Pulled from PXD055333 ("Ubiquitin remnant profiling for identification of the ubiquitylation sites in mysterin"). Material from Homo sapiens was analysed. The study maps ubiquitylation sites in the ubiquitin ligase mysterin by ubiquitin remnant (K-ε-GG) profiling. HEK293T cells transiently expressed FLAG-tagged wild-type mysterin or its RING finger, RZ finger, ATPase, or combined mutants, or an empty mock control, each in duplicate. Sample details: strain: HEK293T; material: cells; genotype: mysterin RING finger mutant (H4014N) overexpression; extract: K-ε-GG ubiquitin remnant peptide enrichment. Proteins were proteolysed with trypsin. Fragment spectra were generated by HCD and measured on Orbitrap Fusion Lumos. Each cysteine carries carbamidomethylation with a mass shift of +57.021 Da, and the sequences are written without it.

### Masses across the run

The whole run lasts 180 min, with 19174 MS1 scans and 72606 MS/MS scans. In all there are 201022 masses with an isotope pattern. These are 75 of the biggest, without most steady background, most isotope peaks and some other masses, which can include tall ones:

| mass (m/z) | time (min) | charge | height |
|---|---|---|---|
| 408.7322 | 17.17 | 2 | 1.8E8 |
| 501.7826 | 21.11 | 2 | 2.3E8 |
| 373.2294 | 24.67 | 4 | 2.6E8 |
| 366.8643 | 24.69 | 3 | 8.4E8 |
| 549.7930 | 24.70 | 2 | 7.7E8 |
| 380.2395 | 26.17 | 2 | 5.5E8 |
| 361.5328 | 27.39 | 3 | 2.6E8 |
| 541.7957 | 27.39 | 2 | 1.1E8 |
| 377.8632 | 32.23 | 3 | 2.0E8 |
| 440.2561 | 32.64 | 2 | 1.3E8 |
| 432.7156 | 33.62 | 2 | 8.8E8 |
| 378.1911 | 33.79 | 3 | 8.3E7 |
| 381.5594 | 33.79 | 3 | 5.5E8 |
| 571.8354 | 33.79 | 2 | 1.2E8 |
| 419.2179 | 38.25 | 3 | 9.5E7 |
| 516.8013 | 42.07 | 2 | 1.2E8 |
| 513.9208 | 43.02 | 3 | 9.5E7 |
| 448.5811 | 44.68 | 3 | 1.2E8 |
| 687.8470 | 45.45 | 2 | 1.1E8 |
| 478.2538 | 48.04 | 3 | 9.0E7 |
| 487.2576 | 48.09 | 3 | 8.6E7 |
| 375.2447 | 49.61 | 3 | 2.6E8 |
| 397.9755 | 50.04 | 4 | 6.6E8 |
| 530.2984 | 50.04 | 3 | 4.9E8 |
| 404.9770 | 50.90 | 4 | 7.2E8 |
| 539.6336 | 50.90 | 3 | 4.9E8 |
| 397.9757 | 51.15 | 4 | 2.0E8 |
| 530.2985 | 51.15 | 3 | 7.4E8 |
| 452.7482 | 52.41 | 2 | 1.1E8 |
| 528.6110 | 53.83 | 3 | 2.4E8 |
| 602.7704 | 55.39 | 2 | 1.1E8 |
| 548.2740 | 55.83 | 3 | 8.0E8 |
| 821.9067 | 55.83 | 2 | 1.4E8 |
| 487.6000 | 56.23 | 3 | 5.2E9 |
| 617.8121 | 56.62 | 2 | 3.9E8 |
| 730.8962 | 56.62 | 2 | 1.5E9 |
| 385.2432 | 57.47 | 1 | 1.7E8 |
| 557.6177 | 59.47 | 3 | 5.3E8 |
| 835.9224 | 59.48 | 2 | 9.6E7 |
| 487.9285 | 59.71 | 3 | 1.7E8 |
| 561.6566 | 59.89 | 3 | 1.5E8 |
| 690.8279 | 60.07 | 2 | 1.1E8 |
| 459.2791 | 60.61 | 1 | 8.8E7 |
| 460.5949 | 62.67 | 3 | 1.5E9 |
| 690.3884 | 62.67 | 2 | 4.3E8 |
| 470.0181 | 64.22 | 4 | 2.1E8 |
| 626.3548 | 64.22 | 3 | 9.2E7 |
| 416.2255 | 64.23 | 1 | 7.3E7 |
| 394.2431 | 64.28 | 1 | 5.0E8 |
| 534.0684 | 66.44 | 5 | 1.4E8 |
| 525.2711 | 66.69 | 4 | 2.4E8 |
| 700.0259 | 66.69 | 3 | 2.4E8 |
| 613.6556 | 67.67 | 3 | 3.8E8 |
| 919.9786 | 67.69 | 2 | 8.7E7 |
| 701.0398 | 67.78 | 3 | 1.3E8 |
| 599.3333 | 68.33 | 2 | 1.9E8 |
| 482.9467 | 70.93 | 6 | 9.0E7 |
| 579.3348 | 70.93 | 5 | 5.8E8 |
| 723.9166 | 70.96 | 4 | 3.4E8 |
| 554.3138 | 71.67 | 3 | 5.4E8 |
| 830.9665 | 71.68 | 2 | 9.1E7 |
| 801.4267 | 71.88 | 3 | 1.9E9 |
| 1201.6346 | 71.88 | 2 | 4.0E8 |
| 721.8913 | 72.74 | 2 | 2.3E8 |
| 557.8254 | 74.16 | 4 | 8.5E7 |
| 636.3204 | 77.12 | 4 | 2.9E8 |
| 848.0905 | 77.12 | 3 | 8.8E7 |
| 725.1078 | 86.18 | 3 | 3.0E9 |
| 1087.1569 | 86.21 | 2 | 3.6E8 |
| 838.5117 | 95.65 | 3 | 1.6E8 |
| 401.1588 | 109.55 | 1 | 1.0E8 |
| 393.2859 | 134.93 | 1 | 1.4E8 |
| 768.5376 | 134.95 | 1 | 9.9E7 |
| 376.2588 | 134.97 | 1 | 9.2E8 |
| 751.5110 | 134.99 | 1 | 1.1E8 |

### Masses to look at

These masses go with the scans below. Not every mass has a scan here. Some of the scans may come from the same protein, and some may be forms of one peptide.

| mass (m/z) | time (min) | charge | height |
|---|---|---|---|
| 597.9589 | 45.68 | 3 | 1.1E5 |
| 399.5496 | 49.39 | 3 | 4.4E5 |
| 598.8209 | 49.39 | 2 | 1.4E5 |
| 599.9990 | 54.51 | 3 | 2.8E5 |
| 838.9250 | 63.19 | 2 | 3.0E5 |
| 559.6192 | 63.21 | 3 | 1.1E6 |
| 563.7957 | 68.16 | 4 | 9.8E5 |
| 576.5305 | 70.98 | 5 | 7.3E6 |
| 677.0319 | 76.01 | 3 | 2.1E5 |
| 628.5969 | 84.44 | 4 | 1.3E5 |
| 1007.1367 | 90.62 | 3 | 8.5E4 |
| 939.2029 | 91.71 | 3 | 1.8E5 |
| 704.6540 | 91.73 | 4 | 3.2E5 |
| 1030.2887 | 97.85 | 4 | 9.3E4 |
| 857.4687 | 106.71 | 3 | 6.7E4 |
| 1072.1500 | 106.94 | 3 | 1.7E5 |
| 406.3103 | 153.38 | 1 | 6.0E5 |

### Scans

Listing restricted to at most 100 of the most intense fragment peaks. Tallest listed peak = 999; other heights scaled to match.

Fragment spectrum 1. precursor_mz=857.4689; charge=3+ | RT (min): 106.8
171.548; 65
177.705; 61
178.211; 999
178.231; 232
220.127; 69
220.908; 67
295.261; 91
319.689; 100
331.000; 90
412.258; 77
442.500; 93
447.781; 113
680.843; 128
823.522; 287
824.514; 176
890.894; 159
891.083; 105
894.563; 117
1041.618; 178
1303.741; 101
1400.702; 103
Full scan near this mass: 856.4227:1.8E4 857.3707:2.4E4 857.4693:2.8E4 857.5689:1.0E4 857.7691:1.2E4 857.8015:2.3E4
Putative IDs:
  GLPFQANAQDIINFFAPLK[+114.0429]PVR 60%
Protein: G-rich sequence factor 1 (GRSF1, Q12849), if the peptide is right
Peaks accounted for: y6 at 823.522, y6++ at 412.258, y7 at 894.563, y7++ at 447.781, y8 at 1041.618

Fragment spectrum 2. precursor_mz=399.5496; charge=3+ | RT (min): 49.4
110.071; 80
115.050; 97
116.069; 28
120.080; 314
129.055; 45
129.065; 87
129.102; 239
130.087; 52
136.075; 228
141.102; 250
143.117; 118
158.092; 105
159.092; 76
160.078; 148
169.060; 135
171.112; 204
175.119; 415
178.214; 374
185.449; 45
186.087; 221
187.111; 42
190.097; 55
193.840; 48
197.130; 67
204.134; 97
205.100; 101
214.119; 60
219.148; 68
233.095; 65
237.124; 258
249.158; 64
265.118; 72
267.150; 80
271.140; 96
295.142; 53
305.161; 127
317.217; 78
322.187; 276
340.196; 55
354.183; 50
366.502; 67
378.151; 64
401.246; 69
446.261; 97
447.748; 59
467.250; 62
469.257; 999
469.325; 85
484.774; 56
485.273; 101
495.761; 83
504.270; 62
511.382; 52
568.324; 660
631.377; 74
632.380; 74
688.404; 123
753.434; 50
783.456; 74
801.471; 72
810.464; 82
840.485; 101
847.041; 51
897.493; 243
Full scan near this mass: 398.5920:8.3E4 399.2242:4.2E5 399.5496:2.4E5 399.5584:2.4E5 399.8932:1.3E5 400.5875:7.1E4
Putative IDs:
  MTYIK[+114.0429]ELGK 90%
Protein: Glucocorticoid receptor (NR3C1, P04150)
Peaks accounted for: y2 at 204.134, y3 at 317.217, y4 at 446.261, y5 at 688.404, y6 at 801.471, y6++ at 401.246, y7+++ at 322.187, b2 at 233.095, y1-H2O at 129.102, y1-NH3 at 130.087, y2-NH3 at 187.111, b3-H2O at 378.151, a2 at 205.100, Imm-Y at 136.075

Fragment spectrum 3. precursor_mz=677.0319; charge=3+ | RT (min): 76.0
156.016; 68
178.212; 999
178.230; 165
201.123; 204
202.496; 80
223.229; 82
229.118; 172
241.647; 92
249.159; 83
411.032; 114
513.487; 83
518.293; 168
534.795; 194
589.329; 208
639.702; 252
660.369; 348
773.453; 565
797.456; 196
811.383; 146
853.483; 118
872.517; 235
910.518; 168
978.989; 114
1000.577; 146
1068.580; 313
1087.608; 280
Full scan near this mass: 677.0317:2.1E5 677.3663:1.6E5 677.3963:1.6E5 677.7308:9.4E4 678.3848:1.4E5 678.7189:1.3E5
Putative IDs:
  VEEEIQTLSQVLAAK[+114.0429]EK 98%
Protein: Tumor protein D52 (TPD52, P55327)
Peaks accounted for: y3 at 518.293, y4 at 589.329, y5 at 660.369, y6 at 773.453, y7 at 872.517, y8 at 1000.577, y9 at 1087.608, b2 at 229.118, b7-H2O at 811.383, a2 at 201.123

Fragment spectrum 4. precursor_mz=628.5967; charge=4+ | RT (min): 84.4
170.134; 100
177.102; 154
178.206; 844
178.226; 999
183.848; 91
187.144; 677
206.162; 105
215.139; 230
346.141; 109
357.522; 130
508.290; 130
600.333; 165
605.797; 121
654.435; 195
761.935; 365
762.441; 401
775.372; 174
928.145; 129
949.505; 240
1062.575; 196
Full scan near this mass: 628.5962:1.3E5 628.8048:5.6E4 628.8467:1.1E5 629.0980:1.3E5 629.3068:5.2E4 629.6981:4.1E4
Putative IDs:
  TLFEK[+114.0429]NAAPILHLSGMDVTIVK 60%
Protein: Acylglycerol kinase, mitochondrial (AGK, Q53H12), if the peptide is right
Peaks accounted for: y9 at 949.505, y10 at 1062.575, y14++ at 761.935, y14+++ at 508.290, b2 at 215.139, b10++ at 600.333, a2 at 187.144, int MDV at 346.141, y14++ isotope at 762.441

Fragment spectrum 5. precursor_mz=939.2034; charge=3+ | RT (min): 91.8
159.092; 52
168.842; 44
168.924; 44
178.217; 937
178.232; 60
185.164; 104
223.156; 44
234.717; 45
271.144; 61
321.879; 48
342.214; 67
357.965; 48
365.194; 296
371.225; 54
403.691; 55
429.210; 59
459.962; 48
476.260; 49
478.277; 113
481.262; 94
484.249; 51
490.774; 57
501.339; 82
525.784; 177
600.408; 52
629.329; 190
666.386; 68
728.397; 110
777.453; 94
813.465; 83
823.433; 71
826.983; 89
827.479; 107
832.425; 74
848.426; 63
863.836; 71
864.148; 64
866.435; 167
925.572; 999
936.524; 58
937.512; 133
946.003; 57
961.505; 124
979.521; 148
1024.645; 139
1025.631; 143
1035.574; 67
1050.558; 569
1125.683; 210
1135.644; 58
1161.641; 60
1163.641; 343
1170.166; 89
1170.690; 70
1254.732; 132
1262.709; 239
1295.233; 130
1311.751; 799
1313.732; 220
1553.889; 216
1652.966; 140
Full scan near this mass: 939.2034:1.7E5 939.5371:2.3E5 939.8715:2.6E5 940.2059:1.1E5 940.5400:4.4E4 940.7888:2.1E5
Putative IDs:
  VQHITDATLAIVK[+114.0429]GETVPLDVLQIK 99%
Protein: Acylglycerol kinase, mitochondrial (AGK, Q53H12)
Peaks accounted for: y4 at 501.339, y5 at 600.408, y8 at 925.572, y9 at 1024.645, y10 at 1125.683, y11 at 1254.732, y12 at 1311.751, y13 at 1553.889, y13++ at 777.453, y14 at 1652.966, y14++ at 826.983, b3 at 365.194, b4 at 478.277, b8 at 866.435, b9 at 979.521, b10 at 1050.558, b10++ at 525.784, b11 at 1163.641, b12 at 1262.709, y3-NH3 at 371.225, b8-H2O at 848.426, b9-H2O at 961.505, b9-H2O++ at 481.262, b17-NH3++ at 937.512, a11 at 1135.644, int VK[+114.0429] at 342.214, int K[+114.0429]GE at 429.210, int PLDVLQ at 666.386, y14++ isotope at 827.479

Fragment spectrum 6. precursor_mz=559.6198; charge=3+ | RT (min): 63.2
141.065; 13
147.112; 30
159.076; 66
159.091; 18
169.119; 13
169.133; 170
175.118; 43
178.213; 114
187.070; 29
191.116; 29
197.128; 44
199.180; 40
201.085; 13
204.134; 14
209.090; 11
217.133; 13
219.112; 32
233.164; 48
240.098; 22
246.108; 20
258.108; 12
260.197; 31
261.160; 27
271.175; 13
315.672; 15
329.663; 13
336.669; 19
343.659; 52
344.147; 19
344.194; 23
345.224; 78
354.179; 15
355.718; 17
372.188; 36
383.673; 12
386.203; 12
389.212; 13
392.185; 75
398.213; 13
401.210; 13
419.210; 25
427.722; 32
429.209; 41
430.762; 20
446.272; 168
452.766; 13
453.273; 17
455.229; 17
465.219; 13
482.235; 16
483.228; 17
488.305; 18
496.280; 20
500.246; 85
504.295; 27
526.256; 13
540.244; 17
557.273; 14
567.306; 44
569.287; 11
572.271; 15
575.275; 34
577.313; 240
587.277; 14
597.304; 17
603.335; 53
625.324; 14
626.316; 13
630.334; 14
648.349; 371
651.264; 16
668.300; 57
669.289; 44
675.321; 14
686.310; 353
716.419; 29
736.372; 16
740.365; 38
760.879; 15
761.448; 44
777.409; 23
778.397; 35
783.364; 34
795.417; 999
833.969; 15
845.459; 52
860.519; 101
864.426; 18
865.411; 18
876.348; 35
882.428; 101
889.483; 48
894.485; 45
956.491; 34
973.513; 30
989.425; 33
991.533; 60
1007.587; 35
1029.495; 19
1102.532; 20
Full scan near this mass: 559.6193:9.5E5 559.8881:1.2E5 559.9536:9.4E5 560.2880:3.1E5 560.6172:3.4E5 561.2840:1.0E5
Putative IDs:
  GEK[+114.0429]EQPVFAMTGLR 99%
Protein: Acylglycerol kinase, mitochondrial (AGK, Q53H12)
Peaks accounted for: y1 at 175.118, y3 at 345.224, y4 at 446.272, y5 at 577.313, y6 at 648.349, y7 at 795.417, y7++ at 398.213, y8 at 894.485, y9 at 991.533, b2 at 187.070, b3 at 429.209, b5 at 686.310, b5++ at 343.659, b6 at 783.364, b6++ at 392.185, b7 at 882.428, b8 at 1029.495, y2-NH3 at 271.175, y6-H2O at 630.334, y6-H2O++ at 315.672, y7-H2O at 777.409, y7-NH3 at 778.397, b4-H2O at 540.244, b5-H2O at 668.300, b5-NH3 at 669.289, b6-NH3++ at 383.673, b7-H2O at 864.426, b7-NH3 at 865.411, a2 at 159.076, a3 at 401.210, int PV-CO at 169.133, int FA-CO at 191.116, int PV at 197.128, int FA at 219.112, int EQ-H2O at 240.098, int EQ at 258.108, int PVF at 344.194, int EK[+114.0429]-H2O at 354.179, int EK[+114.0429] at 372.188, int K[+114.0429]EQ-H2O at 482.235, int K[+114.0429]EQ at 500.246

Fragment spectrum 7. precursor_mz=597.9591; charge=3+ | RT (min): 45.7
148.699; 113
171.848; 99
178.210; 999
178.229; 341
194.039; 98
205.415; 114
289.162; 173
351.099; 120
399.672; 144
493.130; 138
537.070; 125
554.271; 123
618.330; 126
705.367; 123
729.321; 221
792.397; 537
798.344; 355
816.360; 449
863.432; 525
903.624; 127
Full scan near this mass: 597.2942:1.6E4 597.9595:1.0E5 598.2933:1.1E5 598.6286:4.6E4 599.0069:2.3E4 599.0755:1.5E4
Putative IDs:
  HLDEYASIASSSK[+114.0429]GGR 90%
Protein: Lysophosphatidylcholine acyltransferase 2 (LPCAT2, Q7L5N7)
Peaks accounted for: y3 at 289.162, y5 at 618.330, y6 at 705.367, y7 at 792.397, y8 at 863.432, b6 at 729.321, b7 at 816.360, b7-H2O at 798.344, b7-H2O++ at 399.672

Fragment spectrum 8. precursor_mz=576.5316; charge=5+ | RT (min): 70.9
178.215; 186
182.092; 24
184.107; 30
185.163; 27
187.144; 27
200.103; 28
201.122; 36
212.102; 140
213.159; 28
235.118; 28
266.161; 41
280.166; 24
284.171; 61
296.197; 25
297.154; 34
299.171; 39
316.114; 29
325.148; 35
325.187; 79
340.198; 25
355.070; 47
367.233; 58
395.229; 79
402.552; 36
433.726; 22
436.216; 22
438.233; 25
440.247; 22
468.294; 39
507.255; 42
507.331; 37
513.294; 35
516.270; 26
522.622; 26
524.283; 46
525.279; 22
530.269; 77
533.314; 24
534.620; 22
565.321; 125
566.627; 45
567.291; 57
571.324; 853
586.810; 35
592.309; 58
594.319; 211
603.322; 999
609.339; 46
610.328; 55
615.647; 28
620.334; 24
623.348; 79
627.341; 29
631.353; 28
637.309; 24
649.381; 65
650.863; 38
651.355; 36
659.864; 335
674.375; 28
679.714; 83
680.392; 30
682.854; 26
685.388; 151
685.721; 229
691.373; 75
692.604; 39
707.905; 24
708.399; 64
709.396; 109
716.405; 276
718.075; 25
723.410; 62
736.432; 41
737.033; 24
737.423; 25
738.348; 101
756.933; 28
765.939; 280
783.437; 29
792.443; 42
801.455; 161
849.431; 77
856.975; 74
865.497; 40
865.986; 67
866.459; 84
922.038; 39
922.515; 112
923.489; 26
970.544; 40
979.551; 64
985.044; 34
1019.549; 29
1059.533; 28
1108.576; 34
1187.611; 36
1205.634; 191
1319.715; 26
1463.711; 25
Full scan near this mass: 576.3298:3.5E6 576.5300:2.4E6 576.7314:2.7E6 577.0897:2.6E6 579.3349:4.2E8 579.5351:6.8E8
Putative IDs:
  VLK[+114.0429]IHLLAVQNMAKPKQAACYLVR 50%
  VLKIHLLAVQNMAK[+114.0429]PKQAACYLVR 10%
These differ only in where the modification sits.
Protein: BEN domain-containing protein 2 (BEND2, Q8NDZ0), if the peptide is right
Peaks accounted for, assuming the first: y9 at 1108.576, y10 at 1205.634, y10++ at 603.322, y10+++ at 402.552, b2 at 213.159, y4-NH3 at 533.314, a2 at 185.163

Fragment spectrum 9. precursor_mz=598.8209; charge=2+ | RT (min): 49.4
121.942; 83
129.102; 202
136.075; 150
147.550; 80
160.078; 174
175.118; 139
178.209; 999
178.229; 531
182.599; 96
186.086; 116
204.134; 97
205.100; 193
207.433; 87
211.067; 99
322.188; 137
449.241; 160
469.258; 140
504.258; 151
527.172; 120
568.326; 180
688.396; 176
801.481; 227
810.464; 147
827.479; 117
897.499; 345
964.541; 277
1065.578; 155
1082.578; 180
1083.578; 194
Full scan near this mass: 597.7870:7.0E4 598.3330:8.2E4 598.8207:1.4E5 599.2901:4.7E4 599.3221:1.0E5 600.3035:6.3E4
The same neutral mass as scan 2, in a different charge state and at about the same time. The peaks in common include that scan's y2, y5 and y6.
Putative IDs:
  MTYIK[+114.0429]ELGK 99%
Protein: Glucocorticoid receptor (NR3C1, P04150)
Peaks accounted for: y2 at 204.134, y5 at 688.396, y6 at 801.481, y7 at 964.541, y8 at 1065.578, y1-H2O at 129.102, a2 at 205.100, Imm-Y at 136.075

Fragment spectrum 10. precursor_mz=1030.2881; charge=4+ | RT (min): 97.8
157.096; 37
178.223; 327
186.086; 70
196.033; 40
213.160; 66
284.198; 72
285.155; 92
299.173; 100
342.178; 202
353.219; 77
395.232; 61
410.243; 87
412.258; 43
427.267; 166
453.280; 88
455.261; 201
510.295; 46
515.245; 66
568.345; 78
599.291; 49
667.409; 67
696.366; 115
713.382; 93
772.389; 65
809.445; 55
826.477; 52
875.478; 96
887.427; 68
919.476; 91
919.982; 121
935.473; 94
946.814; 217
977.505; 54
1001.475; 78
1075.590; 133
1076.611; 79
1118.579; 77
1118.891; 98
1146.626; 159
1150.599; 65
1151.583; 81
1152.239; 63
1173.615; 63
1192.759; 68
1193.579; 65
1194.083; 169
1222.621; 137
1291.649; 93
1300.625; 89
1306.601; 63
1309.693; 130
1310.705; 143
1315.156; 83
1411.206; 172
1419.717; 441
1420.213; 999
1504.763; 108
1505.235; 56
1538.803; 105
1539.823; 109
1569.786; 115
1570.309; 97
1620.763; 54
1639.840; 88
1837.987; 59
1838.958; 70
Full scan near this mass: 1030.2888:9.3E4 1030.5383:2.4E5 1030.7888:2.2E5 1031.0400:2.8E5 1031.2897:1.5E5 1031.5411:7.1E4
Putative IDs:
  GVQGIIVVNTEGIPIK[+114.0429]STMDNPTTTQYASLMHSFILK 90%
Protein: Dynein light chain roadblock-type 1 (DYNLRB1, Q9NP97)
Peaks accounted for: y7 at 875.478, y9 at 1075.590, y10 at 1146.626, y11 at 1309.693, y13 at 1538.803, y14 at 1639.840, y16 at 1837.987, y16++ at 919.476, y21++ at 1193.579, y24++ at 1419.717, y24+++ at 946.814, y26++ at 1504.763, b2 at 157.096, b3 at 285.155, b4 at 342.178, b5 at 455.261, b6 at 568.345, b7 at 667.409, y24-NH3++ at 1411.206, b12-NH3 at 1150.599, a5 at 427.267, int GII at 284.198, int QGI at 299.173, int QGII at 412.258, int PIK[+114.0429] at 453.280, y16++ isotope at 919.982, y21++ isotope at 1194.083, y11 isotope at 1310.705, y24++ isotope at 1420.213

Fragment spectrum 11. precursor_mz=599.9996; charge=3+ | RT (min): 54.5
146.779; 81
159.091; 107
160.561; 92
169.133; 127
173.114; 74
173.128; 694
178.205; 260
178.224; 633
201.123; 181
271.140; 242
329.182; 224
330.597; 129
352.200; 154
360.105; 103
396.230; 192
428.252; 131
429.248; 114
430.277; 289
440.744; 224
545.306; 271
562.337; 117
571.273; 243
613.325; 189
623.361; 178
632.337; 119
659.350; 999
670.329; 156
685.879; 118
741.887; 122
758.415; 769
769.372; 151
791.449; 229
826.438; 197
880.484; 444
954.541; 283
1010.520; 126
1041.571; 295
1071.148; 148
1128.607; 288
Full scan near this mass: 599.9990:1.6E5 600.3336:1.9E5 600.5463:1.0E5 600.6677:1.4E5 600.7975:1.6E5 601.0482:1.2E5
Putative IDs:
  SLQVK[+114.0429]SSPVVNDGVVR 99%
Protein: G-rich sequence factor 1 (GRSF1, Q12849)
Peaks accounted for: y4 at 430.277, y5 at 545.306, y6 at 659.350, y7 at 758.415, y8++ at 429.248, y9 at 954.541, y10 at 1041.571, y11 at 1128.607, y12++ at 685.879, b2 at 201.123, b3 at 329.182, b4 at 428.252, b7-H2O at 826.438, a2 at 173.128

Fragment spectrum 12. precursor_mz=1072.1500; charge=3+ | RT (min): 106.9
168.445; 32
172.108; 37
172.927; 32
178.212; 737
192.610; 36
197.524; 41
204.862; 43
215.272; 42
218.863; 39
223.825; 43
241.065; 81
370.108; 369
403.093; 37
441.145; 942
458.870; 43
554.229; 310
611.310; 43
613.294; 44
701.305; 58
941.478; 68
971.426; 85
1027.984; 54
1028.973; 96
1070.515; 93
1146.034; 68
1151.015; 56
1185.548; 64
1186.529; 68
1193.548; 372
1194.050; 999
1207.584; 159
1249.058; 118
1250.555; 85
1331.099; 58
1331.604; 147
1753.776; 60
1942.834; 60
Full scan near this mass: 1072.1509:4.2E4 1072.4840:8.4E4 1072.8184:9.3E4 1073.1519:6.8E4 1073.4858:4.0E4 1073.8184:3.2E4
Putative IDs: no confident match

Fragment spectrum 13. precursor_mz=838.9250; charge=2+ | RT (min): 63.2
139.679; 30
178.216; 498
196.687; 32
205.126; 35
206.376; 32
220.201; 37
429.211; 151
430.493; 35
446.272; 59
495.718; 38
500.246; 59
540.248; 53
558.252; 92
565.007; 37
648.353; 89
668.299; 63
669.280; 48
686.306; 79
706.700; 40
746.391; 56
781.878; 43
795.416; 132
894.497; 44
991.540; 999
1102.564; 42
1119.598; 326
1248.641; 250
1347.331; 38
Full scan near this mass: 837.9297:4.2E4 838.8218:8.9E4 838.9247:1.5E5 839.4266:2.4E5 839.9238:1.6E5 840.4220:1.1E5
The same neutral mass as scan 6, in a different charge state and at about the same time. Shared peaks include that scan's b3, b5, y4, y6, y7 and y9.
Putative IDs:
  GEK[+114.0429]EQPVFAMTGLR 99%
Protein: Acylglycerol kinase, mitochondrial (AGK, Q53H12)
Peaks accounted for: y4 at 446.272, y6 at 648.353, y7 at 795.416, y9 at 991.540, y10 at 1119.598, y11 at 1248.641, b3 at 429.211, b4 at 558.252, b5 at 686.306, y10-NH3 at 1102.564, b4-H2O at 540.248, b5-H2O at 668.299, b5-NH3 at 669.280, int K[+114.0429]EQ at 500.246

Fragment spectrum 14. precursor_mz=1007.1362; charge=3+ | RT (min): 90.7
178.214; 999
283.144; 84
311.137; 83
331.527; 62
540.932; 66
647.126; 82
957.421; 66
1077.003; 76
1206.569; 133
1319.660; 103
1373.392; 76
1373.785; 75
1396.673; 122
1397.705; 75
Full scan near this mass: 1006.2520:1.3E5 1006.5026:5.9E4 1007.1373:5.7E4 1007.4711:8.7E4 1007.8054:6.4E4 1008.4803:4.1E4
Putative IDs:
  YFEEGLQDGNDTFALLGK[+114.0429]AQCLEMR 60%
Protein: Tetratricopeptide repeat protein 21B (TTC21B, Q7Z4L5), if the peptide is right
Peaks accounted for: y9 at 1206.569, y10 at 1319.660, y18++ at 1077.003, b2 at 311.137, a2 at 283.144

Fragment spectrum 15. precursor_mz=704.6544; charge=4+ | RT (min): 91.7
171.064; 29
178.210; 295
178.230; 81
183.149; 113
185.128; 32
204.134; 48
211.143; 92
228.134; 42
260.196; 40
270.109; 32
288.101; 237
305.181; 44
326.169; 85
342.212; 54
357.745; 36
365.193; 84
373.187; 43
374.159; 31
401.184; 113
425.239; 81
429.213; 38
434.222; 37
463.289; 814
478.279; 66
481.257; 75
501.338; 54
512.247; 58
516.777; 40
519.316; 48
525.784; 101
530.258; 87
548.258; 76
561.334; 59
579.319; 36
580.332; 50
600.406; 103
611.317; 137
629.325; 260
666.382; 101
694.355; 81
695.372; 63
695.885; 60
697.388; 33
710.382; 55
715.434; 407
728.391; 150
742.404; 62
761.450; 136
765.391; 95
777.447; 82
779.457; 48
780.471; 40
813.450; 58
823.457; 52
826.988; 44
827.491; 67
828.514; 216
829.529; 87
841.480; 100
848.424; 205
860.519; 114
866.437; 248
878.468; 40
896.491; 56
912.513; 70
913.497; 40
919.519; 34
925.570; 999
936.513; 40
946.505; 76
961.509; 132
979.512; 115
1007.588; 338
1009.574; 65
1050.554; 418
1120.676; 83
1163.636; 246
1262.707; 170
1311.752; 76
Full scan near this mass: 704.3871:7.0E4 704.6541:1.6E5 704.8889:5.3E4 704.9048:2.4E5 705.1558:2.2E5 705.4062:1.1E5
The same neutral mass as scan 5, in a different charge state and at about the same time. Shared peaks include scan 5's b11, b12, y4, y5, y8, y12, y13++ and y14++.
Putative IDs:
  VQHITDATLAIVK[+114.0429]GETVPLDVLQIK 99%
Protein: Acylglycerol kinase, mitochondrial (AGK, Q53H12)
Peaks accounted for: y2 at 260.196, y4 at 501.338, y5 at 600.406, y6 at 715.434, y7 at 828.514, y8 at 925.570, y8++ at 463.289, y12 at 1311.752, y13++ at 777.447, y14++ at 826.988, b2 at 228.134, b3 at 365.193, b4 at 478.279, b5 at 579.319, b6 at 694.355, b7 at 765.391, b8 at 866.437, b9 at 979.512, b10 at 1050.554, b10++ at 525.784, b11 at 1163.636, b12 at 1262.707, b16++ at 896.491, b8-H2O at 848.424, b9-H2O at 961.509, b9-H2O++ at 481.257, b10-H2O++ at 516.777, int PL-CO at 183.149, int LA at 185.128, int PL at 211.143, int PLD at 326.169, int VK[+114.0429] at 342.212, int VPLD at 425.239, int K[+114.0429]GET at 530.258, int PLDVLQ at 666.382, y14++ isotope at 827.491

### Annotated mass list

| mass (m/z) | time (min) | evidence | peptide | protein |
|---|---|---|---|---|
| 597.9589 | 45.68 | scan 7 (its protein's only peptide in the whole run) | HLDEYASIASSSK[+114.0429]GGR | LPCAT2 (rests on one peptide) |
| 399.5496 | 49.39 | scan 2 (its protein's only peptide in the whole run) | MTYIK[+114.0429]ELGK | NR3C1 (rests on one peptide) |
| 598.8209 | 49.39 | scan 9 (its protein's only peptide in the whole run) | MTYIK[+114.0429]ELGK | NR3C1 (rests on one peptide) |
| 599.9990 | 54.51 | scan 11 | SLQVK[+114.0429]SSPVVNDGVVR | GRSF1 |
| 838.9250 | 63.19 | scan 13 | GEK[+114.0429]EQPVFAMTGLR | AGK |
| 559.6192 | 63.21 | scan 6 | GEK[+114.0429]EQPVFAMTGLR | AGK |
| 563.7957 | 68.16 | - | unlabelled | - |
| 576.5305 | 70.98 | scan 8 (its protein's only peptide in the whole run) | VLK[+114.0429]IHLLAVQNMAKPKQAACYLVR (uncertain) | BEND2, if the peptide is right (rests on one peptide) |
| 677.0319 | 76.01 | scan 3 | VEEEIQTLSQVLAAK[+114.0429]EK | TPD52 |
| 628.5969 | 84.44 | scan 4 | TLFEK[+114.0429]NAAPILHLSGMDVTIVK (uncertain) | AGK, if the peptide is right |
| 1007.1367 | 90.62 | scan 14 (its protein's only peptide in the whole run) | YFEEGLQDGNDTFALLGK[+114.0429]AQCLEMR (uncertain) | TTC21B, if the peptide is right (rests on one peptide) |
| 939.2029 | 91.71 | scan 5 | VQHITDATLAIVK[+114.0429]GETVPLDVLQIK | AGK |
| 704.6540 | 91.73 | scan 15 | VQHITDATLAIVK[+114.0429]GETVPLDVLQIK | AGK |
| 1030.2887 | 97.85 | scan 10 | GVQGIIVVNTEGIPIK[+114.0429]STMDNPTTTQYASLMHSFILK | DYNLRB1 |
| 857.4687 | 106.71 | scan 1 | GLPFQANAQDIINFFAPLK[+114.0429]PVR (uncertain) | GRSF1, if the peptide is right |
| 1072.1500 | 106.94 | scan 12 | unlabelled | - |
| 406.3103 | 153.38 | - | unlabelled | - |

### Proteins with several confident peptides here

- Scans 5, 6, 13 and 15: 2 peptides of Acylglycerol kinase, mitochondrial (AGK, Q53H12). These scans cover residues 172-210 of its 422 residues. Scan 4 may belong here too.